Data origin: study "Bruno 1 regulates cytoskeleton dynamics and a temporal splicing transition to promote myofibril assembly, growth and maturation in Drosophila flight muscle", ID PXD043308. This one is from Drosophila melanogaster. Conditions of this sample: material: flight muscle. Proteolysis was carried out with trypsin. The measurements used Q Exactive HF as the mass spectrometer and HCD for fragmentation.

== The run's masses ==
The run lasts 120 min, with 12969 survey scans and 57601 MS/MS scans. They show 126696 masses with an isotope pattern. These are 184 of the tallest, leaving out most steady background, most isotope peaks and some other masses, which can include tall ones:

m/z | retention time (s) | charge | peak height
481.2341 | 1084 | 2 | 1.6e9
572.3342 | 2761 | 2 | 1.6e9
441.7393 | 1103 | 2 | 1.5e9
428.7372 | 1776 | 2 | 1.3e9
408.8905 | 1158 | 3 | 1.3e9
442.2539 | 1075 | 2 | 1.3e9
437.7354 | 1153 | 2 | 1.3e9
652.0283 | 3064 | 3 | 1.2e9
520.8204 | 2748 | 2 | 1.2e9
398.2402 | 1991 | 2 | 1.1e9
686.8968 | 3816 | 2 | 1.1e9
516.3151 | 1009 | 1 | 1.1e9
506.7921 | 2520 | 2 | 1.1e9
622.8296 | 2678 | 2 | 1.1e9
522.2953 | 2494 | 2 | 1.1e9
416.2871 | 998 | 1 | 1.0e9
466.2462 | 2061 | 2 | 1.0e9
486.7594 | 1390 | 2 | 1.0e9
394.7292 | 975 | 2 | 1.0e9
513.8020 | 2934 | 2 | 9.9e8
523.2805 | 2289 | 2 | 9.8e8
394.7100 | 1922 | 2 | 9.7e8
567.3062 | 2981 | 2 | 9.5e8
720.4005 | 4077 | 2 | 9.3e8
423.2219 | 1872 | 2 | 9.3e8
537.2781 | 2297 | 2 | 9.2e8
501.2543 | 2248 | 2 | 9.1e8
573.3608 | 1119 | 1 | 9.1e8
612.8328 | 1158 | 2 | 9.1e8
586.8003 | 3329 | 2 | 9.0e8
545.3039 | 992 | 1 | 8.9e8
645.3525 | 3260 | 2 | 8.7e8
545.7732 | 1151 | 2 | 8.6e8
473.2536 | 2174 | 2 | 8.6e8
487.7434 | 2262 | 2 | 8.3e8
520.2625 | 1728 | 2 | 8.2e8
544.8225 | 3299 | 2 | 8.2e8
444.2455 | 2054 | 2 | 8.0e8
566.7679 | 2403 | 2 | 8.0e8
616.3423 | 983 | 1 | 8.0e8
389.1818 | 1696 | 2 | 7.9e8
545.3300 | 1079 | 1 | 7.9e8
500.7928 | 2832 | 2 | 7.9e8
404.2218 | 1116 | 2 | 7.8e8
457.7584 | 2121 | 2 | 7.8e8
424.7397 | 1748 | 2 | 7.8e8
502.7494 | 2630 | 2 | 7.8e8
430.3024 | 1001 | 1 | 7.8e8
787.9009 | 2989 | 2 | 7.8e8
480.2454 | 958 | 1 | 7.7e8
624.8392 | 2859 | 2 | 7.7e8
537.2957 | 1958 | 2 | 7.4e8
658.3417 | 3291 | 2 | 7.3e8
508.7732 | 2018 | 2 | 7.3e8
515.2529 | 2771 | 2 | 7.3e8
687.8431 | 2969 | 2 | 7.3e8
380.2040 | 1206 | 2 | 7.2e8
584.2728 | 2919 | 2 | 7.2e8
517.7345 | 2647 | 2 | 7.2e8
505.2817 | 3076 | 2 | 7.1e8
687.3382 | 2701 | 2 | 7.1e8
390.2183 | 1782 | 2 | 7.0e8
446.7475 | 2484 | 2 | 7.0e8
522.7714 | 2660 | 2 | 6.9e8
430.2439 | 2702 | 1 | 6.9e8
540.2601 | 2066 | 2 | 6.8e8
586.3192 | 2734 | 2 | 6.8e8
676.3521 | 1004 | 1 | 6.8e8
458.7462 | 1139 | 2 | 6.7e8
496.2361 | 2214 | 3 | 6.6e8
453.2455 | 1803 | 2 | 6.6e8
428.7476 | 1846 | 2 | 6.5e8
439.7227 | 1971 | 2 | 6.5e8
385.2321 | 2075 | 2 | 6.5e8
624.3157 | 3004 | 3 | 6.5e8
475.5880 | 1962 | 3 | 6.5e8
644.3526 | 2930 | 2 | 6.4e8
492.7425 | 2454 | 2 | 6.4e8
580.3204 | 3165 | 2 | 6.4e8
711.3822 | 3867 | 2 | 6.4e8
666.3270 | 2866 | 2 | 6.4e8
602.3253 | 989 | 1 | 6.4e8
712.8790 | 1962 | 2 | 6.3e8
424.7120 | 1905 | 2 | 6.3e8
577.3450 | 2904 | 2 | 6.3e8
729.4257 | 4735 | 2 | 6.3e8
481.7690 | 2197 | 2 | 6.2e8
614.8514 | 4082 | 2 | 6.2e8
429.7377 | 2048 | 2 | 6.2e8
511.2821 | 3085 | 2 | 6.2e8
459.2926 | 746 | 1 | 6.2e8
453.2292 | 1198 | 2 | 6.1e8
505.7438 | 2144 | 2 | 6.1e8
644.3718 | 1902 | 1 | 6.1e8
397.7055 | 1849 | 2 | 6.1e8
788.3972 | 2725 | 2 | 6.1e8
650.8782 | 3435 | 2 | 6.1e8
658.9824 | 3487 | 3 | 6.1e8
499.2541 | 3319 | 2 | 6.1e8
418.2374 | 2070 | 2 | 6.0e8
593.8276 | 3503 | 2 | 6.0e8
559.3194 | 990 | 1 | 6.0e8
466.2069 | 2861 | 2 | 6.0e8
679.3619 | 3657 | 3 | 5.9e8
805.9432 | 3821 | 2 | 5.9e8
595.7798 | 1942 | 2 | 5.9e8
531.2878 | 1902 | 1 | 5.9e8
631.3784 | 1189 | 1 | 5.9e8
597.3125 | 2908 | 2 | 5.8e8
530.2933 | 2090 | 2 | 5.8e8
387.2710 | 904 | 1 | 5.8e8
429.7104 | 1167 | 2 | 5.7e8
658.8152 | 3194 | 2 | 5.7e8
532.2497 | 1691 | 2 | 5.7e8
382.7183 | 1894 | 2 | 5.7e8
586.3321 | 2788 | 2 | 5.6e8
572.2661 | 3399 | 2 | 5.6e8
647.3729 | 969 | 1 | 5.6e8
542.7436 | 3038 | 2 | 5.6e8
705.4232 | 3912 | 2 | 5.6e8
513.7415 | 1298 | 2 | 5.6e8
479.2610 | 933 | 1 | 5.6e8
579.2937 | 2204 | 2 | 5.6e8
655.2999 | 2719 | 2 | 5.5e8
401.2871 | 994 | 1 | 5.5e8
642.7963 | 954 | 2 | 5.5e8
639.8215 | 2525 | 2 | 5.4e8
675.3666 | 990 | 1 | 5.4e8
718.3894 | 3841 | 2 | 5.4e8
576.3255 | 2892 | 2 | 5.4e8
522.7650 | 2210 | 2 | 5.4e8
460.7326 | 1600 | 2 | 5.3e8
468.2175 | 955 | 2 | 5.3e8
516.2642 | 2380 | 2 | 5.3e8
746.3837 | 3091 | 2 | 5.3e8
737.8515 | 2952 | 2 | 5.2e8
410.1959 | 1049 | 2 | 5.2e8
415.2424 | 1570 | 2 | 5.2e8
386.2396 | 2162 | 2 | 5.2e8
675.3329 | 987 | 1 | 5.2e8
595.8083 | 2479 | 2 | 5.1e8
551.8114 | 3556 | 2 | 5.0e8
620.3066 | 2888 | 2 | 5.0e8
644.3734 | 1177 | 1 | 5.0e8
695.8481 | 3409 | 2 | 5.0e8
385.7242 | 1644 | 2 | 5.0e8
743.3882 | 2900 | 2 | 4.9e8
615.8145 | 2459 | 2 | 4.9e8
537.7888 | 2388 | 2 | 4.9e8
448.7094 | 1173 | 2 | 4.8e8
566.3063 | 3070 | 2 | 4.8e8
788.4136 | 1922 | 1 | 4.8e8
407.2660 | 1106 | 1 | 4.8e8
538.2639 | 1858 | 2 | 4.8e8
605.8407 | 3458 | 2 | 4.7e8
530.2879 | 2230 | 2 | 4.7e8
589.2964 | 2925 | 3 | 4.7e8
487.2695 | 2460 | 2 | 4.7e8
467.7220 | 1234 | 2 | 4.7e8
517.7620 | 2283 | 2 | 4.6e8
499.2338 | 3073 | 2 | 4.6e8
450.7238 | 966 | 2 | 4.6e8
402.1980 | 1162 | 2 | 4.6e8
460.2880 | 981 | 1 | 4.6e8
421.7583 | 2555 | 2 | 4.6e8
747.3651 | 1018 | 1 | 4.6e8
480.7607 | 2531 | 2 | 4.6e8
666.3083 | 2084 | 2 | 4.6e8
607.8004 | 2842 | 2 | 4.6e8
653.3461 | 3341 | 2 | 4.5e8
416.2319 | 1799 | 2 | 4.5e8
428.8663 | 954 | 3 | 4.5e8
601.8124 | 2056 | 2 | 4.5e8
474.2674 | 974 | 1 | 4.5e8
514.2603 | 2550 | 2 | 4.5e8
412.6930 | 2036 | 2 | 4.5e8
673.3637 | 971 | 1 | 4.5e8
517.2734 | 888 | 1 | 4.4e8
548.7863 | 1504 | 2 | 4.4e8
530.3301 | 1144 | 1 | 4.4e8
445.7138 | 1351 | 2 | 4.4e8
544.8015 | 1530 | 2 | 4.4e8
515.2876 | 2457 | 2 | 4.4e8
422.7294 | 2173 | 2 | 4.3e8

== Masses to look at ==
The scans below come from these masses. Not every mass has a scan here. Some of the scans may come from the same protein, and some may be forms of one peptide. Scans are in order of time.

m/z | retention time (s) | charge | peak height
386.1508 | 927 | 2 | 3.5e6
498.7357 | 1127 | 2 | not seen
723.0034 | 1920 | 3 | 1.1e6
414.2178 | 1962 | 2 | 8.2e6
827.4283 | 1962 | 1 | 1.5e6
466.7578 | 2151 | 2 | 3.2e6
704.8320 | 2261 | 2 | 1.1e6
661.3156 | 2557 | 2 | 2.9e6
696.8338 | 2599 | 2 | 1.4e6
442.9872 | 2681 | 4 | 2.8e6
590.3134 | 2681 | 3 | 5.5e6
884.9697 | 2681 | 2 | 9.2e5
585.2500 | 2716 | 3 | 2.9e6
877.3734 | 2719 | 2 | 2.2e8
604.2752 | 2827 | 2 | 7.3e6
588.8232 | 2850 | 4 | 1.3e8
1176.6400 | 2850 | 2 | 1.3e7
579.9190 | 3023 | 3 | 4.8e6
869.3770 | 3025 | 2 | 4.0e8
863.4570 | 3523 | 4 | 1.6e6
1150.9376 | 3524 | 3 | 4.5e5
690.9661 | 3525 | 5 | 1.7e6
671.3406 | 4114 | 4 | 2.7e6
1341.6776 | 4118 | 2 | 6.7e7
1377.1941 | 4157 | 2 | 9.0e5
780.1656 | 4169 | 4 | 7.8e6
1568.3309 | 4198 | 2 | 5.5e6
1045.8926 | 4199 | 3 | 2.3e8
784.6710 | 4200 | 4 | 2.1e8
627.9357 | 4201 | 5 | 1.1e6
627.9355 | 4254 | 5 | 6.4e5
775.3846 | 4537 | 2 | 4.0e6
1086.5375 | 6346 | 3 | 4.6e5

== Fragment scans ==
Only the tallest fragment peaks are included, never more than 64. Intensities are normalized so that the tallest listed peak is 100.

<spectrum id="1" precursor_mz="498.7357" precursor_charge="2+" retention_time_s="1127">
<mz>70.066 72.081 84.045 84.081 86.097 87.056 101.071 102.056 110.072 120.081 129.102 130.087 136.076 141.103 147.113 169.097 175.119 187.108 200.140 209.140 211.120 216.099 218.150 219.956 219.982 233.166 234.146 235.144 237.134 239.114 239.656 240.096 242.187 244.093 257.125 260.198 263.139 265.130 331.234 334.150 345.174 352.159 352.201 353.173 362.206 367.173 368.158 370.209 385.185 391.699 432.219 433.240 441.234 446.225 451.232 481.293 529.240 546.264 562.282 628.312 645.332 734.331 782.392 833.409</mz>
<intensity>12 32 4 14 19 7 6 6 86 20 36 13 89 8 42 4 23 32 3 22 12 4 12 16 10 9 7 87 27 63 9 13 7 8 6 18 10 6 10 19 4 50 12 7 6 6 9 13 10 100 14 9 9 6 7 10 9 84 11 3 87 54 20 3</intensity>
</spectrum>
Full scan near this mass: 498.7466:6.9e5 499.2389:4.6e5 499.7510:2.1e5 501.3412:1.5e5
Peptide matches:
#1 YVGDEAQSK - good
Protein: Actin, indirect flight muscle (Act88F, P83967) (or a close relative)
Labelled peaks: 136.076 -> immonium Y, 235.144 -> a2+, 734.331 -> y7+, 147.113 -> y1+, 129.102 -> y1-H2O+, 72.081 -> immonium V, 84.081 -> immonium K-NH3, 130.087 -> y1-NH3+, 562.282 -> y5+, 263.139 -> b2+, 433.240 -> y4+, 234.146 -> y2+, 101.071 -> immonium Q, 102.056 -> immonium E, 362.206 -> y3+, 345.174 -> y3-NH3+, 84.045 -> immonium E-H2O, 833.409 -> y8+

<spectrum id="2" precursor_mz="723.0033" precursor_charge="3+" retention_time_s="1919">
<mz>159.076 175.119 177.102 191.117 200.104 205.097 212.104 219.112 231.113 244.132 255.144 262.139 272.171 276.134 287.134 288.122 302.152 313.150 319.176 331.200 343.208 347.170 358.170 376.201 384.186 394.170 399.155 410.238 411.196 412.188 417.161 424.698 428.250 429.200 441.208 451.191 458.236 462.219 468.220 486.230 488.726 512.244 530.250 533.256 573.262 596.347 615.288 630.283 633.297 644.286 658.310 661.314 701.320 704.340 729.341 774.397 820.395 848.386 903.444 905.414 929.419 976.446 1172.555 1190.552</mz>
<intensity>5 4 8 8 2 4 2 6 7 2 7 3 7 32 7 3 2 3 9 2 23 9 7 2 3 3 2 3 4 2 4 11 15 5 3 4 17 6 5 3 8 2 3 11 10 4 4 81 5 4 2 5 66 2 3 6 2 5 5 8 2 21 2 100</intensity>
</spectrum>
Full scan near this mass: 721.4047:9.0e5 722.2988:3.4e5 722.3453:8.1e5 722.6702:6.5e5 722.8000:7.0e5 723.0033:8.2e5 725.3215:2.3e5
Peptide matches:
#1 LVIDNGSGM(ox)C(cam)KAGFAGDDAPR - firm
Protein: Actin, indirect flight muscle (Act88F, P83967)
Labelled peaks: 630.283 -> y6+, 701.320 -> y7+, 276.134 -> internal-AGF, 343.208 -> y3+, 976.446 -> y10+, 458.236 -> y4+, 424.698 -> y8++, 573.262 -> y5+, 347.170 -> internal-AGFA, 488.726 -> y10++, 177.102 -> internal-GF-CO, 191.117 -> internal-FA-CO, 905.414 -> y9+, 287.134 -> y5++, 272.171 -> y2+, 255.144 -> y2-NH3+, 219.112 -> internal-FA, 848.386 -> y8+, 175.119 -> y1+, 205.097 -> internal-GF, 441.208 -> y4-NH3+

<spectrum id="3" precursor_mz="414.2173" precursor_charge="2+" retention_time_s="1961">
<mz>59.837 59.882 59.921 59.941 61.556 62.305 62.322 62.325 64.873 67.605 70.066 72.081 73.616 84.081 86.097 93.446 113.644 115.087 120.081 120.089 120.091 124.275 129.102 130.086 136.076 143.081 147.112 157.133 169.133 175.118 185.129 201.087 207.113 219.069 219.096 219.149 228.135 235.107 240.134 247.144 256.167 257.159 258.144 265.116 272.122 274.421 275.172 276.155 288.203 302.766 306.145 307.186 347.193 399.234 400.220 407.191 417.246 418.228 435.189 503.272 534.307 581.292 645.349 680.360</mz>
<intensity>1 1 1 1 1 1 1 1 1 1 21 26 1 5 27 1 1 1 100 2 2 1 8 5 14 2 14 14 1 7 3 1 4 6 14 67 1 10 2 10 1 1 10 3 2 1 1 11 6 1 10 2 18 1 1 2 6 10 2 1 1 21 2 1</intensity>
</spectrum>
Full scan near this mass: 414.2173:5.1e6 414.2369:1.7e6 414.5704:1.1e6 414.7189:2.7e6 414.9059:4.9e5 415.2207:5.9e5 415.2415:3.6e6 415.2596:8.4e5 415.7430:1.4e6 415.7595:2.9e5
Peptide matches:
#1 FVYAAEK - firm
Protein: Larval serum protein 1 gamma chain (Lsp1gamma, P11997)
Labelled peaks: 120.081 -> immonium F, 219.149 -> a2+, 72.081 -> immonium V, 581.292 -> y5+, 347.193 -> y3+, 147.112 -> y1+, 136.076 -> immonium Y, 276.155 -> y2+, 306.145 -> internal-YAA, 258.144 -> y2-H2O+, 418.228 -> y4+, 235.107 -> internal-YA, 247.144 -> b2+, 129.102 -> y1-H2O+, 84.081 -> immonium K-NH3, 130.086 -> y1-NH3+, 207.113 -> internal-YA-CO, 143.081 -> internal-AA, 435.189 -> internal-YAAE, 272.122 -> internal-AAE, 201.087 -> internal-AE, 115.087 -> internal-AA-CO, 680.360 -> y6+, 400.220 -> y4-H2O+

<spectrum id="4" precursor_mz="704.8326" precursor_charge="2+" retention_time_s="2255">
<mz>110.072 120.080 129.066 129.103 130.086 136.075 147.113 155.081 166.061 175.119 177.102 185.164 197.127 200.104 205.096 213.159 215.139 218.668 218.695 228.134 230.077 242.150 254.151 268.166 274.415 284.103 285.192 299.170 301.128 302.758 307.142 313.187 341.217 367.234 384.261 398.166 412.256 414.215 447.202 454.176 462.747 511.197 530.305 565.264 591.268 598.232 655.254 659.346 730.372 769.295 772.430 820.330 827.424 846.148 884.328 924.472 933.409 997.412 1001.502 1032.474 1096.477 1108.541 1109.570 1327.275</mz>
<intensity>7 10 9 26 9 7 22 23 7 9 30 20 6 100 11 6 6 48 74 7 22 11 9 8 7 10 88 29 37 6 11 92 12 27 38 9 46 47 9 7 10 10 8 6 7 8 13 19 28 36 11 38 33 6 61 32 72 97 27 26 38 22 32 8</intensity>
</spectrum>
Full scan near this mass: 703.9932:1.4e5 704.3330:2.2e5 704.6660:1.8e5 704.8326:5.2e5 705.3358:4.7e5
Peptide matches:
#1 AGALVIDNGSGM(ox)C(cam)K - firm
Protein: Actin, indirect flight muscle (Act88F, P83967)
Labelled peaks: 200.104 -> b3+, 997.412 -> y9+, 313.187 -> b4+, 285.192 -> a4+, 933.409 -> y9-CH4SO+, 884.328 -> y8+, 412.256 -> b5+, 1096.477 -> y10+, 384.261 -> a5+, 820.330 -> y8-CH4SO+, 769.295 -> y7+, 1032.474 -> y10-CH4SO+, 129.103 -> y1-H2O+, 147.113 -> y1+, 655.254 -> y6+, 341.217 -> internal-GALV, 242.150 -> internal-GAL, 307.142 -> y2+, 511.197 -> y4+, 129.066 -> b2+, 447.202 -> y4-CH4SO+, 130.086 -> y1-NH3+, 598.232 -> y5+, 454.176 -> y3+

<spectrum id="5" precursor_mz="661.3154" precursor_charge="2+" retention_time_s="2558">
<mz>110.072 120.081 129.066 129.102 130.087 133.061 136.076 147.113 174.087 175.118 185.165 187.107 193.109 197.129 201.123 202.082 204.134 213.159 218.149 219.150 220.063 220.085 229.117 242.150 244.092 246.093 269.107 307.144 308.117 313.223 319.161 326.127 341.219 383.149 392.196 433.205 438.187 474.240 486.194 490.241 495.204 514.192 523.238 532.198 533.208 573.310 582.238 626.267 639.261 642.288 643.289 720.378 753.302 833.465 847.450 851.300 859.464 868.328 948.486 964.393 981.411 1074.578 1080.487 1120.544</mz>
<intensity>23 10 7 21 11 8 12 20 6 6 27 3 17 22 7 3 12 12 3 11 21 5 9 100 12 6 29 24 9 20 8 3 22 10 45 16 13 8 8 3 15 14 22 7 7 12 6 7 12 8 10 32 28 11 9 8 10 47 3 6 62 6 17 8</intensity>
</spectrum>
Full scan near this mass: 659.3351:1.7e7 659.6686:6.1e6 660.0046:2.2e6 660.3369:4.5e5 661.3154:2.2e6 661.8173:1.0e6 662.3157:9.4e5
Peptide matches:
#1 GALVIDNGSGMC(cam)K - firm
Protein: Actin, indirect flight muscle (Act88F, P83967)
Labelled peaks: 242.150 -> b3+, 981.411 -> y9+, 868.328 -> y8+, 753.302 -> y7+, 185.165 -> internal-LV-CO, 307.144 -> y2+, 341.219 -> b4+, 129.102 -> y1-H2O+, 147.113 -> y1+, 313.223 -> a4+, 1080.487 -> y10+, 495.204 -> y4+, 438.187 -> y3+, 639.261 -> y6+, 213.159 -> internal-LV, 130.087 -> y1-NH3+, 229.117 -> internal-ID, 851.300 -> y8-NH3+, 201.123 -> internal-ID-CO, 129.066 -> b2+, 964.393 -> y9-NH3+, 582.238 -> y5+, 202.082 -> internal-GSG

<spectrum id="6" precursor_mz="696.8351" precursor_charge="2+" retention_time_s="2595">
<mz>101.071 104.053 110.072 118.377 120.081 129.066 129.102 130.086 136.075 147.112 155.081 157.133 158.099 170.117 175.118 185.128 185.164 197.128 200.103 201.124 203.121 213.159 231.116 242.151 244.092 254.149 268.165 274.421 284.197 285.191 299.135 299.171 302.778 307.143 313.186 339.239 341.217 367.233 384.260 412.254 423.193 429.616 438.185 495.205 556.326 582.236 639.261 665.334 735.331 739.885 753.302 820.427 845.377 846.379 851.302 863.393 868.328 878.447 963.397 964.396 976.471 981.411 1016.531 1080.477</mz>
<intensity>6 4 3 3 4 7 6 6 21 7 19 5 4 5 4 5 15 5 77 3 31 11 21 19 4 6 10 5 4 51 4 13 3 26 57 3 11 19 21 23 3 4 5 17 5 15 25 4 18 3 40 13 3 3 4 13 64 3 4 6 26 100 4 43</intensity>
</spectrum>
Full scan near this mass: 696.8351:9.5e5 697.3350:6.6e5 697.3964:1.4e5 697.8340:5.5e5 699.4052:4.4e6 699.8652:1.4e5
Relative to scan 4, this peptide measures about 15.99 Da lighter. The peaks in common include that scan's b2+, b3+, b4+, b5+, y1+ and y2+. Shifted by that mass: scan 4's y3+ to 438.185, y4+ to 495.205, y5+ to 582.236, y6+ to 639.261, y7+ to 753.302.
Peptide matches:
#1 AGALVIDNGSGMC(cam)K - firm
Protein: Actin, indirect flight muscle (Act88F, P83967)
Labelled peaks: 981.411 -> y9+, 200.103 -> b3+, 868.328 -> y8+, 313.186 -> b4+, 285.191 -> a4+, 1080.477 -> y10+, 753.302 -> y7+, 307.143 -> y2+, 639.261 -> y6+, 412.254 -> b5+, 384.260 -> a5+, 242.151 -> internal-GAL, 495.205 -> y4+, 185.164 -> internal-LV-CO, 582.236 -> y5+, 213.159 -> internal-LV, 341.217 -> internal-GALV, 129.066 -> b2+, 147.112 -> y1+, 129.102 -> y1-H2O+, 130.086 -> y1-NH3+, 101.071 -> a2+, 185.128 -> internal-AL, 438.185 -> y3+, 157.133 -> internal-AL-CO, 851.302 -> y8-NH3+, 284.197 -> internal-ALV, 963.397 -> y9-H2O+, 104.053 -> immonium M

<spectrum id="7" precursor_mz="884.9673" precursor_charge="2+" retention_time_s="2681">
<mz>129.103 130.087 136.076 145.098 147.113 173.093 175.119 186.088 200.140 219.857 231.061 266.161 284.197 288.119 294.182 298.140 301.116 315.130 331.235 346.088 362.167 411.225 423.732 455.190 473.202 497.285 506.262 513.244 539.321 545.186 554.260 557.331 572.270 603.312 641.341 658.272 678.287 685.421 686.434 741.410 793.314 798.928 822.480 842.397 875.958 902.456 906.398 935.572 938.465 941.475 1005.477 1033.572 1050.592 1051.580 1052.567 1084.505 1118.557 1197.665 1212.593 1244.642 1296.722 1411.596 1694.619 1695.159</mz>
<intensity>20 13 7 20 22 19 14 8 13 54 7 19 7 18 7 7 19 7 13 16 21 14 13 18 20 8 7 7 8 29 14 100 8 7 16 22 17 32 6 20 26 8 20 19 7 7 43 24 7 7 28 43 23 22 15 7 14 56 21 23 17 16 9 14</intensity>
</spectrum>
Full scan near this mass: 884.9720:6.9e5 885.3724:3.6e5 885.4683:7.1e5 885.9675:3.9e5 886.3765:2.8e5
Peptide matches:
#1 TADGQVFDLHKPEAIK - firm
Protein: Larval serum protein 1 gamma chain (Lsp1gamma, P11997)
Labelled peaks: 557.331 -> y5+, 1197.665 -> y10+, 1033.572 -> y9-NH3+, 685.421 -> y6+, 935.572 -> y8+, 1050.592 -> y9+, 147.113 -> y1+, 1212.593 -> b11+, 822.480 -> y7+, 145.098 -> a2+, 129.103 -> y1-H2O+, 473.202 -> b5+, 741.410 -> y13++, 173.093 -> b2+, 266.161 -> internal-HK, 301.116 -> internal-DGQ, 455.190 -> b5-H2O+, 288.119 -> b3+, 1296.722 -> y11+, 411.225 -> internal-PEAI, 554.260 -> b6-H2O+, 331.235 -> y3+, 130.087 -> y1-NH3+, 572.270 -> b6+, 798.928 -> y14++, 539.321 -> y5-H2O+, 186.088 -> internal-GQ, 513.244 -> internal-FDLH, 298.140 -> internal-PEA, 1084.505 -> b10+, 875.958 -> p-H2O++

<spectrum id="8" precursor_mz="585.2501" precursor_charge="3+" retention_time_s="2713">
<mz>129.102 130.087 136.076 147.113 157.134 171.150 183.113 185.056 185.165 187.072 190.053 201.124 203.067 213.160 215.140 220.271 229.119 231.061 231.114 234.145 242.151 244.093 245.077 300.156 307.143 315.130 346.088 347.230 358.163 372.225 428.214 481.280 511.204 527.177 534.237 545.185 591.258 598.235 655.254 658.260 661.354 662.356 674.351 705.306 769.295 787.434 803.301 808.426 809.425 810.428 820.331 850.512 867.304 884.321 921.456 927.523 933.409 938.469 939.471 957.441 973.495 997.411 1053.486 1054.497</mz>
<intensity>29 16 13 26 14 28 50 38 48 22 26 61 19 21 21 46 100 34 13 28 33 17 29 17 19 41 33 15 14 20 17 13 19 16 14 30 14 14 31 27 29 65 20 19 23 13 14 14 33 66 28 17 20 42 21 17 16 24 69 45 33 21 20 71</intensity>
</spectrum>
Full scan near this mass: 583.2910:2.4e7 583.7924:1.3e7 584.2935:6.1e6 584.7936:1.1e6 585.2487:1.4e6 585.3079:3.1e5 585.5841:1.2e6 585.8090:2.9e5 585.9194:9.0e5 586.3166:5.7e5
Against scan 4, this peptide measures about 345.08 Da heavier. The peaks in common include scan 4's y1+, y2+, y4+, y5+, y6+, y7+, y8+ and y9+. Shifted by that mass: that scan's b3+ to 545.185 (b6+ here), b4+ to 658.260 (b7+ here).
Peptide matches:
#1 DDDAGALVIDNGSGM(ox)C(cam)K - firm
Protein: Actin, indirect flight muscle (Act88F, P83967)
Labelled peaks: 884.321 -> y8+, 315.130 -> internal-DAGA, 231.061 -> b2+, 242.151 -> internal-GAL, 346.088 -> b3+, 655.254 -> y6+, 545.185 -> b6+, 129.102 -> y1-H2O+, 820.331 -> y8-CH4SO+, 658.260 -> b7+, 147.113 -> y1+, 769.295 -> y7+, 997.411 -> y9+, 867.304 -> y8-NH3+, 203.067 -> a2+, 511.204 -> y4+, 307.143 -> y2+, 244.093 -> internal-DAG, 527.177 -> b6-H2O+, 933.409 -> y9-CH4SO+, 130.087 -> y1-NH3+, 591.258 -> y6-CH4SO+, 534.237 -> y5-CH4SO+, 598.235 -> y5+

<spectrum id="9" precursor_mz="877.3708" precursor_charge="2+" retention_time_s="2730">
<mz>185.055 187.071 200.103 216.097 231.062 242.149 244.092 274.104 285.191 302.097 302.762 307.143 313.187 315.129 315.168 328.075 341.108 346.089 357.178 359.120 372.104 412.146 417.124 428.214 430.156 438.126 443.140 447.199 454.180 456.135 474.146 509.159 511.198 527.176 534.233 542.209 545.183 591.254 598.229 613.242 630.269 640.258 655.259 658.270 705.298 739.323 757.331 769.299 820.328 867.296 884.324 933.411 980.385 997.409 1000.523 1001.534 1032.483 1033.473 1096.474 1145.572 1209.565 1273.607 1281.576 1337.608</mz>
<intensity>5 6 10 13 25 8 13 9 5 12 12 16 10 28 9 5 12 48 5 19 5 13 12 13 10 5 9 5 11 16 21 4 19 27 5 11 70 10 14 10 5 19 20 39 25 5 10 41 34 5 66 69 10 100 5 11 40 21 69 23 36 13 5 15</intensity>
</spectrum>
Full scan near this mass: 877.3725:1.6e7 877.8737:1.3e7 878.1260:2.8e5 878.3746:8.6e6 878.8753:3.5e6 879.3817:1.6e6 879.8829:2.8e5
Same neutral mass as scan 8, in a different charge state and at about the same time. Shared peaks include that scan's b7+, y2+, y4+, y5+, y6+, y7+, y8+ and y9+.
Peptide matches:
#1 DDDAGALVIDNGSGM(ox)C(cam)K - firm
Protein: Actin, indirect flight muscle (Act88F, P83967)
Labelled peaks: 997.409 -> y9+, 545.183 -> b6+, 933.411 -> y9-CH4SO+, 1096.474 -> y10+, 884.324 -> y8+, 346.089 -> b3+, 769.299 -> y7+, 1032.483 -> y10-CH4SO+, 658.270 -> b7+, 1209.565 -> y11+, 820.328 -> y8-CH4SO+, 315.129 -> internal-DAGA, 527.176 -> b6-H2O+, 705.298 -> y7-CH4SO+, 231.062 -> b2+, 474.146 -> b5+, 655.259 -> y6+, 511.198 -> y4+, 640.258 -> b7-H2O+, 359.120 -> internal-DDAG, 456.135 -> b5-H2O+, 307.143 -> y2+, 1337.608 -> y13+, 598.229 -> y5+, 244.092 -> internal-DAG, 302.097 -> internal-DDA, 417.124 -> b4+, 454.180 -> y3+, 313.187 -> internal-AGAL, 757.331 -> b8+, 980.385 -> y9-NH3+, 200.103 -> internal-AGA, 591.254 -> y6-CH4SO+, 242.149 -> internal-GAL, 187.071 -> internal-DA, 739.323 -> b8-H2O+, 328.075 -> b3-H2O+, 534.233 -> y5-CH4SO+, 630.269 -> a7+, 867.296 -> y8-NH3+, 447.199 -> y4-CH4SO+

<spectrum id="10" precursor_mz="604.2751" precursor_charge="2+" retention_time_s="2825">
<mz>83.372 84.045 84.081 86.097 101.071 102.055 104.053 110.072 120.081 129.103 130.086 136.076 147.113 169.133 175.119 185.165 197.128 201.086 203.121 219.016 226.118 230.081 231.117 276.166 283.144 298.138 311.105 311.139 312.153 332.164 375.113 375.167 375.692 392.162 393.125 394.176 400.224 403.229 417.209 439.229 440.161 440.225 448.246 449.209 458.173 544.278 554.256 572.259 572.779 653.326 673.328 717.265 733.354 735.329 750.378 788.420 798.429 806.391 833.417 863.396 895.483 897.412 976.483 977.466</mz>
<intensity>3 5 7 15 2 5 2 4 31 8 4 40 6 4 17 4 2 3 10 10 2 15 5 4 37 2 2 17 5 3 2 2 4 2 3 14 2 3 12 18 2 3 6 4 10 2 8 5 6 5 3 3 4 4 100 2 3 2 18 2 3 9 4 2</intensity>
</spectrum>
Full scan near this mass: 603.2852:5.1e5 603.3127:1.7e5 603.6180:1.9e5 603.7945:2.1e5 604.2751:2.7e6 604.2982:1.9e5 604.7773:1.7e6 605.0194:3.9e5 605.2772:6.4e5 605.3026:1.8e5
Peptide matches:
#1 FYM(ox)PVDYTR - firm
Protein: Larval serum protein 1 gamma chain (Lsp1gamma, P11997) (or a close relative)
Labelled peaks: 750.378 -> y6+, 136.076 -> immonium Y, 283.144 -> a2+, 120.081 -> immonium F, 833.417 -> y7-CH4SO+, 439.229 -> y3+, 175.119 -> y1+, 311.139 -> b2+, 394.176 -> b3-CH4SO+, 417.209 -> y7-CH4SO++, 458.173 -> b3+, 897.412 -> y7+, 554.256 -> y4+, 653.326 -> y5+, 312.153 -> internal-PVD, 449.209 -> y7++, 733.354 -> y6-NH3+, 276.166 -> y2+, 375.692 -> y6++, 169.133 -> internal-PV-CO, 104.053 -> immonium M, 197.128 -> internal-PV, 440.161 -> b3-H2O+, 311.105 -> internal-YM(ox)

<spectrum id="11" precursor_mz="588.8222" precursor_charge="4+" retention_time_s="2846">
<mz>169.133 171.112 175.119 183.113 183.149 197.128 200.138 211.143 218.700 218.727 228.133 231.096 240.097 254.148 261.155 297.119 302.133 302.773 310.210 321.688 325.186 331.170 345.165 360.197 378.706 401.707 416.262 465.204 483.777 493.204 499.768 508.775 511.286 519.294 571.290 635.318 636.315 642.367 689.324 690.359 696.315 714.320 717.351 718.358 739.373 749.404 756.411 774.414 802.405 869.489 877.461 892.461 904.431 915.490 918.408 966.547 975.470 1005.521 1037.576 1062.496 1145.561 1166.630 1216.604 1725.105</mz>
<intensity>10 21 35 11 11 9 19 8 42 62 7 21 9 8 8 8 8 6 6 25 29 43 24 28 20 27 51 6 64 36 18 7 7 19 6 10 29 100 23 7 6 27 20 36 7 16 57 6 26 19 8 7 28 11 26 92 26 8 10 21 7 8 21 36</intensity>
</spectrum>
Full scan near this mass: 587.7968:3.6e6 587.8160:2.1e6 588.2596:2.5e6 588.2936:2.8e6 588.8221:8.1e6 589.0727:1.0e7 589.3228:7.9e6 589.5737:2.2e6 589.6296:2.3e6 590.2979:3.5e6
Peptide matches:
#1 VAPEEHPVLLTEAPLNPK(cam)ANR - tentative
Protein: Actin, indirect flight muscle (Act88F, P83967) (or a close relative), if the peptide is right
Labelled peaks: 642.367 -> y5+, 966.547 -> y8+, 483.777 -> y8++, 756.411 -> y6+, 493.204 -> internal-PEEH, 175.119 -> y1+, 325.186 -> internal-PLN, 360.197 -> y3+, 321.688 -> y5++, 689.324 -> internal-PEEHPV, 171.112 -> b2+, 378.706 -> y6++, 519.294 -> y9++, 869.489 -> y7+, 1037.576 -> y9+, 1166.630 -> y10+, 302.133 -> internal-TEA, 310.210 -> internal-PVL

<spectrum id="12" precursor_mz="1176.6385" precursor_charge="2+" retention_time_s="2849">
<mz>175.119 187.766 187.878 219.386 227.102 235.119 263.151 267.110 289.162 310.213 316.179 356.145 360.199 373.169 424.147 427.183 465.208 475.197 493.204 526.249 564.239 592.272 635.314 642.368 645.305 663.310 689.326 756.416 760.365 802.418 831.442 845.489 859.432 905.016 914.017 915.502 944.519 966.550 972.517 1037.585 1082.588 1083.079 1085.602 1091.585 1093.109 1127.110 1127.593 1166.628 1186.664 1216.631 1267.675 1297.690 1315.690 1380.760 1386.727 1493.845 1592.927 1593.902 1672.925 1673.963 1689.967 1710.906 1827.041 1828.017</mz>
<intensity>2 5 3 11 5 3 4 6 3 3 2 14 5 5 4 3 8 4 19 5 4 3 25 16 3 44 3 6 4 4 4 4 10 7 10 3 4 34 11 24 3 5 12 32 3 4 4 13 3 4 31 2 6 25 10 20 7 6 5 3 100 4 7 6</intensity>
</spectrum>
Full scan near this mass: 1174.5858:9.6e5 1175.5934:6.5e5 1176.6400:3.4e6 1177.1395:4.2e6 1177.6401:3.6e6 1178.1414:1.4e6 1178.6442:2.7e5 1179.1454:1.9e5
Peptide matches:
#1 VAPEEHPVLLTEAPLNPK(cam)ANR - fair
Protein: Actin, indirect flight muscle (Act88F, P83967) (or a close relative), if the peptide is right
Labelled peaks: 1689.967 -> y15+, 663.310 -> b6+, 966.550 -> y8+, 1091.585 -> y19++, 1267.675 -> y11+, 635.314 -> a6+, 1380.760 -> y12+, 1037.585 -> y9+, 1493.845 -> y13+, 493.204 -> internal-PEEH, 642.368 -> y5+, 356.145 -> internal-PEE, 1166.628 -> y10+, 1085.602 -> b10+, 972.517 -> b9+, 914.017 -> y16++, 859.432 -> b8+, 1386.727 -> b13+, 905.016 -> y16-H2O++, 1592.927 -> y14+, 1827.041 -> y16+, 1315.690 -> b12+, 756.416 -> y6+, 267.110 -> internal-EH, 227.102 -> internal-PE, 526.249 -> b5+, 360.199 -> y3+, 1083.079 -> y19-NH3++, 760.365 -> b7+, 845.489 -> y15++, 831.442 -> a8+, 1127.110 -> y20++, 1710.906 -> b16+, 944.519 -> a9+, 1082.588 -> y19-H2O++, 310.213 -> internal-PVL, 235.119 -> internal-HP, 645.305 -> b6-H2O+, 289.162 -> y2+, 427.183 -> internal-APEE, 689.326 -> internal-PEEHPV, 175.119 -> y1+, 1297.690 -> b12-H2O+

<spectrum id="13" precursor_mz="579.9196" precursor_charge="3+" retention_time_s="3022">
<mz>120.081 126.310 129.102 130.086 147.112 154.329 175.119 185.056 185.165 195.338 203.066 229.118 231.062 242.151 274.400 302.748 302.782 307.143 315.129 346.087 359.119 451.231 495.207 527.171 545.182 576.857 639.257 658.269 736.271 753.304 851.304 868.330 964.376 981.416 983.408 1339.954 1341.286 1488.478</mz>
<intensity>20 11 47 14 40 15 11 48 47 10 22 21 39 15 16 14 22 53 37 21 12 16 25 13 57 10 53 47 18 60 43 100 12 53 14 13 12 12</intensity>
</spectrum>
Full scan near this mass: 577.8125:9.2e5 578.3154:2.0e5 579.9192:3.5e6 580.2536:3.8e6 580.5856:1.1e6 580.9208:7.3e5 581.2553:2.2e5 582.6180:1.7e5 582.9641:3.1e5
Against scan 9, this peptide measures about 15.99 Da lighter. The peaks in common include scan 9's b2+, b3+, b6+, b7+ and y2+. Moved by the same mass: that scan's y4+ to 495.207, y6+ to 639.257, y7+ to 753.304, y8+ to 868.330, y9+ to 981.416.
Peptide matches:
#1 DDDAGALVIDNGSGMC(cam)K - firm
Protein: Actin, indirect flight muscle (Act88F, P83967)
Labelled peaks: 868.330 -> y8+, 753.304 -> y7+, 545.182 -> b6+, 307.143 -> y2+, 639.257 -> y6+, 981.416 -> y9+, 129.102 -> y1-H2O+, 658.269 -> b7+, 851.304 -> y8-NH3+, 147.112 -> y1+, 231.062 -> b2+, 315.129 -> internal-DAGA, 495.207 -> y4+, 203.066 -> a2+, 346.087 -> b3+, 229.118 -> internal-ID, 736.271 -> y7-NH3+, 242.151 -> internal-GAL, 130.086 -> y1-NH3+, 527.171 -> b6-H2O+, 359.119 -> internal-DDAG, 964.376 -> y9-NH3+

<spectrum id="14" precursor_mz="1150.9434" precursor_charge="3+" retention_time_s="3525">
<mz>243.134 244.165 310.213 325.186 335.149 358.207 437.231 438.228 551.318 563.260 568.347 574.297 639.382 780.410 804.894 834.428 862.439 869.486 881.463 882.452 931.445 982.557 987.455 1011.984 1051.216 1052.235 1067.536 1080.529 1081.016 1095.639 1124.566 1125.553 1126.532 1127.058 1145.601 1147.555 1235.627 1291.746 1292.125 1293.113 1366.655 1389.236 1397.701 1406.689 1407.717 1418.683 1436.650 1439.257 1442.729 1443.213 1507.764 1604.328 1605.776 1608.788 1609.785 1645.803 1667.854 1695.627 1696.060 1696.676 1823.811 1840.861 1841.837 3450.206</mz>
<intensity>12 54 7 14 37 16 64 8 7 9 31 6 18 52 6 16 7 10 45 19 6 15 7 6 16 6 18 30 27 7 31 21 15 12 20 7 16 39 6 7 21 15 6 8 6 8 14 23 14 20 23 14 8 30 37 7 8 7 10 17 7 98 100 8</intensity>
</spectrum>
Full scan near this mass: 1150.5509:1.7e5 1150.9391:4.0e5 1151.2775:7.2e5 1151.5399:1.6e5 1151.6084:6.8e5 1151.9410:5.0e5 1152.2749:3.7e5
Peptide matches:
#1 IWHHTFYNELRVAPEEHPVLLTEAPLNPK - good
Protein: Actin, indirect flight muscle (Act88F, P83967) (or a close relative)
Labelled peaks: 437.231 -> b3+, 244.165 -> y2+, 1291.746 -> y12+, 568.347 -> y5+, 1080.529 -> b17++, 1439.257 -> y25++, 1507.764 -> y26++, 639.382 -> y6+, 834.428 -> b13++, 358.207 -> y3+, 1051.216 -> y27+++, 982.557 -> y9+, 325.186 -> internal-PLN, 1604.328 -> b27++, 869.486 -> y8+, 1406.689 -> b23++, 1667.854 -> b13+, 310.213 -> internal-PVL, 1095.639 -> y10+, 551.318 -> y5-NH3+, 1011.984 -> b16++, 1397.701 -> b23-H2O++, 574.297 -> b4+

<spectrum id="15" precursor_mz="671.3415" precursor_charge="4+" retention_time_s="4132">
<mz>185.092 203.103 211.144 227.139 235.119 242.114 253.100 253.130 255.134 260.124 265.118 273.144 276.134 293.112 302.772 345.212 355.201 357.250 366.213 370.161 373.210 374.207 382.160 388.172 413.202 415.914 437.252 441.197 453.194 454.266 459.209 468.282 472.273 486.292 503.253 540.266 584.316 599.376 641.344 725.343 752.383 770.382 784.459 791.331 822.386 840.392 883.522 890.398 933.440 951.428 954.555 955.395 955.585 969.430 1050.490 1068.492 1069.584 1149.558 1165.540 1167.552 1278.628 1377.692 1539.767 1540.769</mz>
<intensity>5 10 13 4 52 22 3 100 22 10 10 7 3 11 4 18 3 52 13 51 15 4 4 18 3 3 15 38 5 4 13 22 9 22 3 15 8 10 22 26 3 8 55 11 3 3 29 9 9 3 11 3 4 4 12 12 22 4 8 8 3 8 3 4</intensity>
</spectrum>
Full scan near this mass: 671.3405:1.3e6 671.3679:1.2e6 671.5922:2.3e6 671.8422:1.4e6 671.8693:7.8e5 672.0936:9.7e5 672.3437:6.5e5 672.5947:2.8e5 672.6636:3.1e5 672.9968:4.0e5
Peptide matches:
#1 TTGIVLDSGDGVSHTVPIYEGFALPH - good
Protein: Actin, indirect flight muscle (Act88F, P83967)
Labelled peaks: 253.130 -> y2+, 235.119 -> y2-H2O+, 641.344 -> y6+, 242.114 -> b3-H2O+, 345.212 -> a4+, 437.252 -> y4+, 373.210 -> b4+, 366.213 -> y3+, 203.103 -> b2+, 260.124 -> b3+, 472.273 -> b5+, 933.440 -> y8+, 584.316 -> y5+, 770.382 -> y7+, 185.092 -> b2-H2O+, 374.207 -> internal-PIY, 454.266 -> b5-H2O+, 1540.769 -> b16+ iso1, 276.134 -> internal-GFA, 503.253 -> internal-PIYE, 752.383 -> y7-H2O+, 1539.767 -> b16+, 355.201 -> b4-H2O+

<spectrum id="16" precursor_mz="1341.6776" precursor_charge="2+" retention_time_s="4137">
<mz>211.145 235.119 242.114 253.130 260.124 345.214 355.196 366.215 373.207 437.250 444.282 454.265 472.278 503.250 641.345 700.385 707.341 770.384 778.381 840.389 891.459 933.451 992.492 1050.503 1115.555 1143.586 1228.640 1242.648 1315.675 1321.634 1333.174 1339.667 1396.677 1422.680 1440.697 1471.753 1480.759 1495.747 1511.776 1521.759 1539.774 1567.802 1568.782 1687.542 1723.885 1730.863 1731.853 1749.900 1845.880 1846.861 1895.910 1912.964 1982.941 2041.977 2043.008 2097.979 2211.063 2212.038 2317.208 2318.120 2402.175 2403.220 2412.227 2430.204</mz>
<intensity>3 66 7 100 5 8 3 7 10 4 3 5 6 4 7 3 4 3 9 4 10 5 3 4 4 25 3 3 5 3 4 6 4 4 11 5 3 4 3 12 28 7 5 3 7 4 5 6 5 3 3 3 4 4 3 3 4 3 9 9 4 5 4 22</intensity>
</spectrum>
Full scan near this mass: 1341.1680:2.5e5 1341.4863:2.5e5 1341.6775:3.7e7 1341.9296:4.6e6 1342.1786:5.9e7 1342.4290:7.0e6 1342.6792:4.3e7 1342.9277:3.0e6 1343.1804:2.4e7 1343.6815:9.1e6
Same neutral mass as scan 15, in a different charge state and at about the same time. The peaks in common include that scan's b5+, b16+, y2+, y3+, y4+, y6+, y7+ and y8+.
Peptide matches:
#1 TTGIVLDSGDGVSHTVPIYEGFALPH - firm
Protein: Actin, indirect flight muscle (Act88F, P83967)
Labelled peaks: 253.130 -> y2+, 235.119 -> y2-H2O+, 1539.774 -> b16+, 1143.586 -> y10+, 2430.204 -> b24+, 1521.759 -> b16-H2O+, 1440.697 -> b15+, 373.207 -> b4+, 345.214 -> a4+, 1567.802 -> y14+, 366.215 -> y3+, 641.345 -> y6+, 1723.885 -> y16+, 242.114 -> b3-H2O+, 472.278 -> b5+, 1339.667 -> b14+, 1749.900 -> b18+, 454.265 -> b5-H2O+, 260.124 -> b3+, 933.451 -> y8+, 503.250 -> internal-PIYE, 1115.555 -> b12+, 1333.174 -> p-NH3++, 2211.063 -> y21+, 437.250 -> y4+, 2412.227 -> b24-H2O+, 1982.941 -> y19+, 1422.680 -> b15-H2O+, 2041.977 -> b20+, 707.341 -> internal-PIYEGF, 1321.634 -> b14-H2O+, 2097.979 -> y20+, 444.282 -> a5+, 1480.759 -> y13+, 211.145 -> internal-PI, 700.385 -> b7+, 1242.648 -> y11+, 1895.910 -> y18+, 355.196 -> b4-H2O+, 1912.964 -> b19+, 1511.776 -> a16+, 770.384 -> y7+

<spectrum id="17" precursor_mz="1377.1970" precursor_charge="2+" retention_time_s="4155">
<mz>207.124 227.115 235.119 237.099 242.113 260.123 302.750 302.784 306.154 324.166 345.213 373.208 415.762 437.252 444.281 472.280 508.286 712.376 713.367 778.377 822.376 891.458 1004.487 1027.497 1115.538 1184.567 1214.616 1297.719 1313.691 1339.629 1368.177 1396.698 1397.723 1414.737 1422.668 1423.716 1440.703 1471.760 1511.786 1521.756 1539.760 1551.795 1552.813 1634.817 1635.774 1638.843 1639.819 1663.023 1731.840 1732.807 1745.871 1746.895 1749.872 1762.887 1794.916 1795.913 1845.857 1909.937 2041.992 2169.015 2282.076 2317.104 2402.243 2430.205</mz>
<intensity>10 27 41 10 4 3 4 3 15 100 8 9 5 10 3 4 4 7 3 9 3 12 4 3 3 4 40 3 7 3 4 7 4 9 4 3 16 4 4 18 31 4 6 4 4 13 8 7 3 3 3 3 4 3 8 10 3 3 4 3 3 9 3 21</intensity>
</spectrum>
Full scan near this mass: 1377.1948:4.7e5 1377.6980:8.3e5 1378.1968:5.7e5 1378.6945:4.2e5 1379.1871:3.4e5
Compared with scan 16, the neutral mass is about 71.04 Da heavier. Recurring here: scan 16's b4+, b5+, b12+, b15+, b16+, b18+, b20+ and b24+. Shifted by that mass: scan 16's y2+ to 324.166 (y3+ here), y3+ to 437.252 (y4+ here), y4+ to 508.286 (y5+ here), y6+ to 712.376 (y7+ here), y8+ to 1004.487 (y9+ here).
Peptide matches:
#1 TTGIVLDSGDGVSHTVPIYEGFALPHA - firm
Protein: Actin, indirect flight muscle (Act88F, P83967)
Labelled peaks: 324.166 -> y3+, 235.119 -> internal-PH, 1214.616 -> y11+, 1539.760 -> b16+, 227.115 -> y2+, 2430.205 -> b24+, 1521.756 -> b16-H2O+, 1440.703 -> b15+, 306.154 -> y3-H2O+, 1638.843 -> y15+, 1795.913 -> y17+ iso1, 437.252 -> y4+, 207.124 -> internal-PH-CO, 1414.737 -> y13+, 2317.104 -> b23+, 373.208 -> b4+, 345.213 -> a4+, 1794.916 -> y17+, 1396.698 -> y13-H2O+, 1313.691 -> y12+, 712.376 -> y7+, 242.113 -> b3-H2O+, 1004.487 -> y9+, 1422.668 -> b15-H2O+, 1184.567 -> b13-H2O+, 1551.795 -> y14+, 2041.992 -> b20+, 472.280 -> b5+, 1749.872 -> b18+, 1368.177 -> p-H2O++, 508.286 -> y5+, 2282.076 -> y22+, 1027.497 -> y20++, 260.123 -> b3+, 2169.015 -> y21+, 444.281 -> a5+, 1909.937 -> y18+, 1115.538 -> b12+, 1339.629 -> b14+

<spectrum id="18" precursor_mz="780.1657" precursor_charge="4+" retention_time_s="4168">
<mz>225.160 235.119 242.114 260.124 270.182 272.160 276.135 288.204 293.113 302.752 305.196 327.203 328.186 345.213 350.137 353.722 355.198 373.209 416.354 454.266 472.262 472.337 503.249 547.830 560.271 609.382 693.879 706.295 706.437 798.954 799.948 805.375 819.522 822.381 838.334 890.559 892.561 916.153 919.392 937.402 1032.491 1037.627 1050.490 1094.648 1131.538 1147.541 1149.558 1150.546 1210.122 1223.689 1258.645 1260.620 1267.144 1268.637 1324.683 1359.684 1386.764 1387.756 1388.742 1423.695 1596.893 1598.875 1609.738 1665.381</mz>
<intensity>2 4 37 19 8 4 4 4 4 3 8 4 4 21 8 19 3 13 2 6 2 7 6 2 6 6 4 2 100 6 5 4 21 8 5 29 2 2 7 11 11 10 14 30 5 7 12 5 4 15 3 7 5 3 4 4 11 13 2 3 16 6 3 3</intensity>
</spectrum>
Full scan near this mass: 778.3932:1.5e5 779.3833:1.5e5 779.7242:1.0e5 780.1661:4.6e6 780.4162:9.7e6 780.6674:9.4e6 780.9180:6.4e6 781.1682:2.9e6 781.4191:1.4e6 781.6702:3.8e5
Peptide matches:
#1 TTGIVLD(-h2o)SGDGVSHTVPIYEGFALPHAILR - speculative
#2 TTGIVLDSGD(-h2o)GVSHTVPIYEGFALPHAILR - speculative
Protein: Actin, indirect flight muscle (Act88F, P83967), if the peptide is right
Labelled peaks under the best match: 706.437 -> y6+, 242.114 -> b3-H2O+, 1094.648 -> y10+, 890.559 -> y8+, 345.213 -> y6-NH3++, 819.522 -> y7+, 353.722 -> y6++, 260.124 -> b3+, 1596.893 -> y14+, 1223.689 -> y11+, 373.209 -> b4+, 1387.756 -> y12+ iso1, 1386.764 -> y12+, 1037.627 -> y9+, 305.196 -> y5++, 270.182 -> internal-GIV, 350.137 -> internal-YEG, 454.266 -> b5-H2O+, 560.271 -> internal-PIYEG, 503.249 -> internal-PIYE, 798.954 -> y14++, 609.382 -> y5+, 1267.144 -> y24++, 1210.122 -> y23-NH3++, 235.119 -> internal-PH, 293.113 -> internal-YE, 272.160 -> internal-TGI, 693.879 -> y12++, 288.204 -> y2+, 276.135 -> internal-GFA, 355.198 -> b4-H2O+, 1258.645 -> y24-NH3++, 547.830 -> y10++

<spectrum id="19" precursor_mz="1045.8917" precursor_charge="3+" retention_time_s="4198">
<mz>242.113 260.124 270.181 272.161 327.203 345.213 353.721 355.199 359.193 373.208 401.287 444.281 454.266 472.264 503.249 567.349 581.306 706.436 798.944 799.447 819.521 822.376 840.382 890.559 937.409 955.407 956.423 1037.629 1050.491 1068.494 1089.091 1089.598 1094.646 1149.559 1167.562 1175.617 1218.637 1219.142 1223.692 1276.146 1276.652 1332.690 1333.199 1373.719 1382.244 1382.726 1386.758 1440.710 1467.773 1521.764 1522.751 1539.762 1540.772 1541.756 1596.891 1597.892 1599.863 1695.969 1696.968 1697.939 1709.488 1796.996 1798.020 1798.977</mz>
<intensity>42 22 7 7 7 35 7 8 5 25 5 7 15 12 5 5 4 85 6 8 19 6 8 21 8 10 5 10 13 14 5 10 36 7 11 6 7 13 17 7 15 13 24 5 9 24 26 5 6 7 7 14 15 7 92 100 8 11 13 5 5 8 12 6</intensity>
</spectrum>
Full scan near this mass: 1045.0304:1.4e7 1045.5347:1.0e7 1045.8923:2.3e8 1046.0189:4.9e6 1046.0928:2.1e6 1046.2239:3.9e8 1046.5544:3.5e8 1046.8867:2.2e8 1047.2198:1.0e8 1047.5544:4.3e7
Relative to scan 17, this peptide measures about 382.27 Da heavier. Shared peaks include scan 17's b3+, b4+, b15+ and b16+. Moved by the same mass: scan 17's y3+ to 706.436 (y6+ here), y4+ to 819.521 (y7+ here), y5+ to 890.559 (y8+ here), y7+ to 1094.646 (y10+ here), y9+ to 1386.758 (y12+ here).
Peptide matches:
#1 TTGIVLDSGDGVSHTVPIYEGFALPHAILR - firm
Protein: Actin, indirect flight muscle (Act88F, P83967)
Labelled peaks: 1597.892 -> y14+ iso1, 1596.891 -> y14+, 706.436 -> y6+, 242.113 -> b3-H2O+, 1094.646 -> y10+, 345.213 -> y6-NH3++, 1386.758 -> y12+, 373.208 -> b4+, 260.124 -> b3+, 890.559 -> y8+, 819.521 -> y7+, 1223.692 -> y11+, 454.266 -> b5-H2O+, 1540.772 -> b16+ iso1, 1276.652 -> y24++ iso1, 1539.762 -> b16+, 1696.968 -> y15+ iso1, 1219.142 -> y23++ iso1, 1695.969 -> y15+, 1037.629 -> y9+, 1089.598 -> y20++ iso1, 1382.244 -> y26++, 799.447 -> y14++ iso1, 1796.996 -> y16+, 355.199 -> b4-H2O+, 1218.637 -> y23++, 353.721 -> y6++, 270.181 -> internal-GIV, 272.161 -> internal-TGI, 1521.764 -> b16-H2O+, 1276.146 -> y24++, 798.944 -> y14++, 1440.710 -> b15+, 1373.719 -> y26-NH3++, 567.349 -> b6-H2O+, 1089.091 -> y20++, 503.249 -> internal-PIYE, 401.287 -> y3+

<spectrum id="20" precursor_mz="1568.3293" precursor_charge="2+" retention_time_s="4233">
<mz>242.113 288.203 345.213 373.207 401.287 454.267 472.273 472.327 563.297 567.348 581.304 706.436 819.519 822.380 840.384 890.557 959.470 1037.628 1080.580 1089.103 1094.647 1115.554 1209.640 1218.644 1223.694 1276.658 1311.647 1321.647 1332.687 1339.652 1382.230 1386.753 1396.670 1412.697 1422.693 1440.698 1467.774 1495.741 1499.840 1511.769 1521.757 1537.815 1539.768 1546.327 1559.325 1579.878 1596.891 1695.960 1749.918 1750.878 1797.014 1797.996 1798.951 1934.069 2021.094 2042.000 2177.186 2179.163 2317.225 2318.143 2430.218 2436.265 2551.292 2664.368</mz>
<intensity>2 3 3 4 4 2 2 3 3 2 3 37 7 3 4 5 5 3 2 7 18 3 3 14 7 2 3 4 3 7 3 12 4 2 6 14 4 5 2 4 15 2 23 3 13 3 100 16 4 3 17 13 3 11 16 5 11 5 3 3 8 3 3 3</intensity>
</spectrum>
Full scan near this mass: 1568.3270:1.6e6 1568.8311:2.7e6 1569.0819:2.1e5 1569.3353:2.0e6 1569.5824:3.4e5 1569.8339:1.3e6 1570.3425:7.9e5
Same neutral mass as scan 19, at another charge. The peaks in common include that scan's y11+, y12+, y14+, y15+, y16+, y20++, y23++ and y26++.
Peptide matches:
#1 TTGIVLDSGDGVSHTVPIYEGFALPHAILR - firm
Protein: Actin, indirect flight muscle (Act88F, P83967)
Labelled peaks: 1596.891 -> y14+, 706.436 -> y6+, 1539.768 -> b16+, 1094.647 -> y10+, 1797.014 -> y16+, 1695.960 -> y15+, 2021.094 -> y18+, 1521.757 -> b16-H2O+, 1218.644 -> y23++, 1440.698 -> b15+, 1559.325 -> p-H2O++, 1386.753 -> y12+, 2177.186 -> y20+, 1934.069 -> y17+, 2430.218 -> b24+, 1223.694 -> y11+, 819.519 -> y7+, 1339.652 -> b14+, 1089.103 -> y20++, 1422.693 -> b15-H2O+, 890.557 -> y8+, 2042.000 -> b20+, 959.470 -> b10+, 1511.769 -> a16+, 1749.918 -> b18+, 1321.647 -> b14-H2O+, 373.207 -> b4+, 401.287 -> y3+, 2436.265 -> y23+, 2551.292 -> y24+, 345.213 -> a4+, 1382.230 -> y26++, 1209.640 -> y23-H2O++, 472.327 -> y4+, 1579.878 -> y14-NH3+, 288.203 -> y2+, 1311.647 -> a14+, 1037.628 -> y9+, 1115.554 -> b12+, 454.267 -> b5-H2O+, 472.273 -> b5+, 242.113 -> b3-H2O+, 1412.697 -> a15+, 567.348 -> b6-H2O+, 1499.840 -> y13+, 1080.580 -> y20-NH3++

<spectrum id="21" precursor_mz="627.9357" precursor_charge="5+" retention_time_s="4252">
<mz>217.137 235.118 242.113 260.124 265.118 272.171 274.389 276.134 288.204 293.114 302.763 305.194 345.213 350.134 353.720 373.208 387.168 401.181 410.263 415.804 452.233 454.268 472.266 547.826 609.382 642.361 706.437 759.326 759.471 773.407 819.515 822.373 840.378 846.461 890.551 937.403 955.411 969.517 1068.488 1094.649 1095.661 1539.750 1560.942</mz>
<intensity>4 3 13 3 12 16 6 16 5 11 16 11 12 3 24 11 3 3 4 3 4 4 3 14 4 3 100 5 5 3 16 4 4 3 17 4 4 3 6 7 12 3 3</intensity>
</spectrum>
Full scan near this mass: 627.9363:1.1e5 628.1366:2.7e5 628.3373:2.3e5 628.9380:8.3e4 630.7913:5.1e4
The same neutral mass as scan 20, in a different charge state and at about the same time. The peaks in common include that scan's b4+, b16+, y2+, y6+, y7+, y8+ and y10+.
Peptide matches:
#1 TTGIVLDSGDGVSHTVPIYEGFALPHAILR - good
Protein: Actin, indirect flight muscle (Act88F, P83967)
Labelled peaks: 706.437 -> y6+, 353.720 -> y6++, 890.551 -> y8+, 276.134 -> internal-GFA, 819.515 -> y7+, 547.826 -> y10++, 242.113 -> b3-H2O+, 345.213 -> y6-NH3++, 265.118 -> internal-YE-CO, 305.194 -> y5++, 373.208 -> b4+, 293.114 -> internal-YE, 1094.649 -> y10+, 288.204 -> y2+, 410.263 -> y7++, 454.268 -> b5-H2O+, 609.382 -> y5+, 260.124 -> b3+, 350.134 -> internal-YEG, 235.118 -> internal-PH, 1539.750 -> b16+

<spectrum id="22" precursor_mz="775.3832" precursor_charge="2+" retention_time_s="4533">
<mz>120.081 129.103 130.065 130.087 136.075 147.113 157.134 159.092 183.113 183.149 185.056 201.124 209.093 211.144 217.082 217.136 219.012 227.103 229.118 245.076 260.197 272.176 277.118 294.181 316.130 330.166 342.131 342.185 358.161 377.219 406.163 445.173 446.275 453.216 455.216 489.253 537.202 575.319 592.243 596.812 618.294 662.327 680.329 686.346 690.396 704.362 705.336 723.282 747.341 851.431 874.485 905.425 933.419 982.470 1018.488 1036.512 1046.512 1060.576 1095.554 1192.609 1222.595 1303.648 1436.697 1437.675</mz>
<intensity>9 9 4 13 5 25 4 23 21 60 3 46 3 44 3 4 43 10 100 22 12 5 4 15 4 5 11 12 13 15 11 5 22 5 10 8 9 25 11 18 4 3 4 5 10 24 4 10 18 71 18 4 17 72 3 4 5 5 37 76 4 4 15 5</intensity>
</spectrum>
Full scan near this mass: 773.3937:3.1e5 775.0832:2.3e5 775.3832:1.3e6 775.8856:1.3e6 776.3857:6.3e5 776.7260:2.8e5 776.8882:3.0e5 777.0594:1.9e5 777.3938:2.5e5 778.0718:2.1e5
Peptide matches:
#1 IDEPLMFEEWIK - firm
Protein: Larval serum protein 1 gamma chain (Lsp1gamma, P11997)
Labelled peaks: 229.118 -> b2+, 1192.609 -> y9+, 982.470 -> y7+, 851.431 -> y6+, 183.149 -> internal-PL-CO, 201.124 -> a2+, 211.144 -> internal-PL, 1095.554 -> y8+, 575.319 -> y4+, 147.113 -> y1+, 704.362 -> y5+, 159.092 -> immonium W, 446.275 -> y3+, 245.076 -> internal-DE, 747.341 -> internal-PLMFEE, 596.812 -> y9++, 130.087 -> y1-NH3+, 358.161 -> b3+, 260.197 -> y2+, 342.185 -> internal-PLM, 406.163 -> internal-FEE, 342.131 -> internal-DEP, 592.243 -> internal-FEEW, 455.216 -> b4+, 227.103 -> internal-EP, 120.081 -> immonium F, 537.202 -> internal-MFEE, 129.103 -> y1-H2O+, 489.253 -> internal-PLMF, 445.173 -> internal-EEW, 330.166 -> a3+, 686.346 -> y5-H2O+, 277.118 -> internal-FE, 1303.648 -> y10-H2O+, 316.130 -> internal-EW, 618.294 -> internal-PLMFE, 217.082 -> internal-DE-CO, 209.093 -> internal-EP-H2O

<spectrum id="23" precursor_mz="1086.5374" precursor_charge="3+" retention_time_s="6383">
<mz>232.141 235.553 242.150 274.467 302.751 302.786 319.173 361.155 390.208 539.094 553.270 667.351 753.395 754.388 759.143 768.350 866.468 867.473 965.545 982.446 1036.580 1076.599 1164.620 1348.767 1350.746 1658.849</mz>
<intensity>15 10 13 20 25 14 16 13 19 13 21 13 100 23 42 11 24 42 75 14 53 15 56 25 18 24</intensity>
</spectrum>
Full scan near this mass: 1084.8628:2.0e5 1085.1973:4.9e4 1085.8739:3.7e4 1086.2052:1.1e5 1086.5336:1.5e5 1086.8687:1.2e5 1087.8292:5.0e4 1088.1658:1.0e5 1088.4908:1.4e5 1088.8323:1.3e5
Peptide matches:
#1 MTQIM(ox)FETFNSPAMYVAIQAVLSLYASGR via the M+2 peak - tentative
#2 MTQIMFETFNSPAM(ox)YVAIQAVLSLYASGR via the M+2 peak - speculative
Protein: Actin, indirect flight muscle (Act88F, P83967) (or a close relative)
Labelled peaks under the best match: 753.395 -> y7+, 965.545 -> y9+, 1164.620 -> y11+, 1036.580 -> y10+, 867.473 -> y8+ iso1, 1348.767 -> y13+, 866.468 -> y8+, 553.270 -> y5+, 390.208 -> y4+, 319.173 -> y3+, 232.141 -> y2+, 361.155 -> b3+, 242.150 -> internal-QI, 768.350 -> b6+

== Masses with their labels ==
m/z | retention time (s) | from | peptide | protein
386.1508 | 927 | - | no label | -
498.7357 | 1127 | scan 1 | YVGDEAQSK | Act88F (or a close relative)
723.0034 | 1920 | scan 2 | LVIDNGSGM(ox)C(cam)KAGFAGDDAPR | Act88F
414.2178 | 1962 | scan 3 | FVYAAEK | Lsp1gamma
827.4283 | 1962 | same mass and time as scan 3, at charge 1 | FVYAAEK | Lsp1gamma
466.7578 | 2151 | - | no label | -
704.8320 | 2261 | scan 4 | AGALVIDNGSGM(ox)C(cam)K | Act88F
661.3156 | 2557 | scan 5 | GALVIDNGSGMC(cam)K | Act88F
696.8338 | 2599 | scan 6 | AGALVIDNGSGMC(cam)K | Act88F
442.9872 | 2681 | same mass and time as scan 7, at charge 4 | TADGQVFDLHKPEAIK | Lsp1gamma
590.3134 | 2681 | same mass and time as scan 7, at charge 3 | TADGQVFDLHKPEAIK | Lsp1gamma
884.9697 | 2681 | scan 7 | TADGQVFDLHKPEAIK | Lsp1gamma
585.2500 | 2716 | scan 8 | DDDAGALVIDNGSGM(ox)C(cam)K | Act88F
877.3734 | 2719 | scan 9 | DDDAGALVIDNGSGM(ox)C(cam)K | Act88F
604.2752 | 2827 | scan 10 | FYM(ox)PVDYTR | Lsp1gamma (or a close relative)
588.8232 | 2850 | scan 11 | VAPEEHPVLLTEAPLNPK(cam)ANR (only a guess) | Act88F (or a close relative), if the peptide is right
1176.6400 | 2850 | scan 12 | VAPEEHPVLLTEAPLNPK(cam)ANR (uncertain) | Act88F (or a close relative), if the peptide is right
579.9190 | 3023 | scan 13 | DDDAGALVIDNGSGMC(cam)K | Act88F
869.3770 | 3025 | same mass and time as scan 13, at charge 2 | DDDAGALVIDNGSGMC(cam)K | Act88F
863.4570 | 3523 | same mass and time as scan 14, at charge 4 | IWHHTFYNELRVAPEEHPVLLTEAPLNPK | Act88F (or a close relative)
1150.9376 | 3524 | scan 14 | IWHHTFYNELRVAPEEHPVLLTEAPLNPK | Act88F (or a close relative)
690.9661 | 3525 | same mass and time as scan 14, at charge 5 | IWHHTFYNELRVAPEEHPVLLTEAPLNPK | Act88F (or a close relative)
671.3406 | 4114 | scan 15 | TTGIVLDSGDGVSHTVPIYEGFALPH | Act88F
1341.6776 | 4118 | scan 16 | TTGIVLDSGDGVSHTVPIYEGFALPH | Act88F
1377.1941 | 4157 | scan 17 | TTGIVLDSGDGVSHTVPIYEGFALPHA | Act88F
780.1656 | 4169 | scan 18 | TTGIVLD(-h2o)SGDGVSHTVPIYEGFALPHAILR (only a guess) | Act88F, if the peptide is right
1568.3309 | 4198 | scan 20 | TTGIVLDSGDGVSHTVPIYEGFALPHAILR | Act88F
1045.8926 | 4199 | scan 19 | TTGIVLDSGDGVSHTVPIYEGFALPHAILR | Act88F
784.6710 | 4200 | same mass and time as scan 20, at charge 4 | TTGIVLDSGDGVSHTVPIYEGFALPHAILR | Act88F
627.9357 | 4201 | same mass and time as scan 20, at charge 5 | TTGIVLDSGDGVSHTVPIYEGFALPHAILR | Act88F
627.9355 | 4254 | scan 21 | TTGIVLDSGDGVSHTVPIYEGFALPHAILR | Act88F
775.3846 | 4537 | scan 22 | IDEPLMFEEWIK | Lsp1gamma
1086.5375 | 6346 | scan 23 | MTQIM(ox)FETFNSPAMYVAIQAVLSLYASGR via the M+2 peak (site uncertain) | Act88F (or a close relative)

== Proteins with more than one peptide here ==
- Scans 1, 2, 4, 5, 6, 8, 9, 13, 14, 15, 16, 17, 19, 20, 21 and 23: 10 peptides of Actin, indirect flight muscle (Act88F, P83967). These scans cover residues 3-29, 54-62, 86-114 and 120-178 of its 376 residues. 3 of the peptides could also come from a close relative. Scans 11, 12 and 18 may belong here too.
- Scans 3, 7, 10 and 22: 4 peptides of Larval serum protein 1 gamma chain (Lsp1gamma, P11997). These scans cover residues 45-56, 172-178, 262-270 and 408-423 of its 772 residues. 1 of the peptides could also come from a close relative.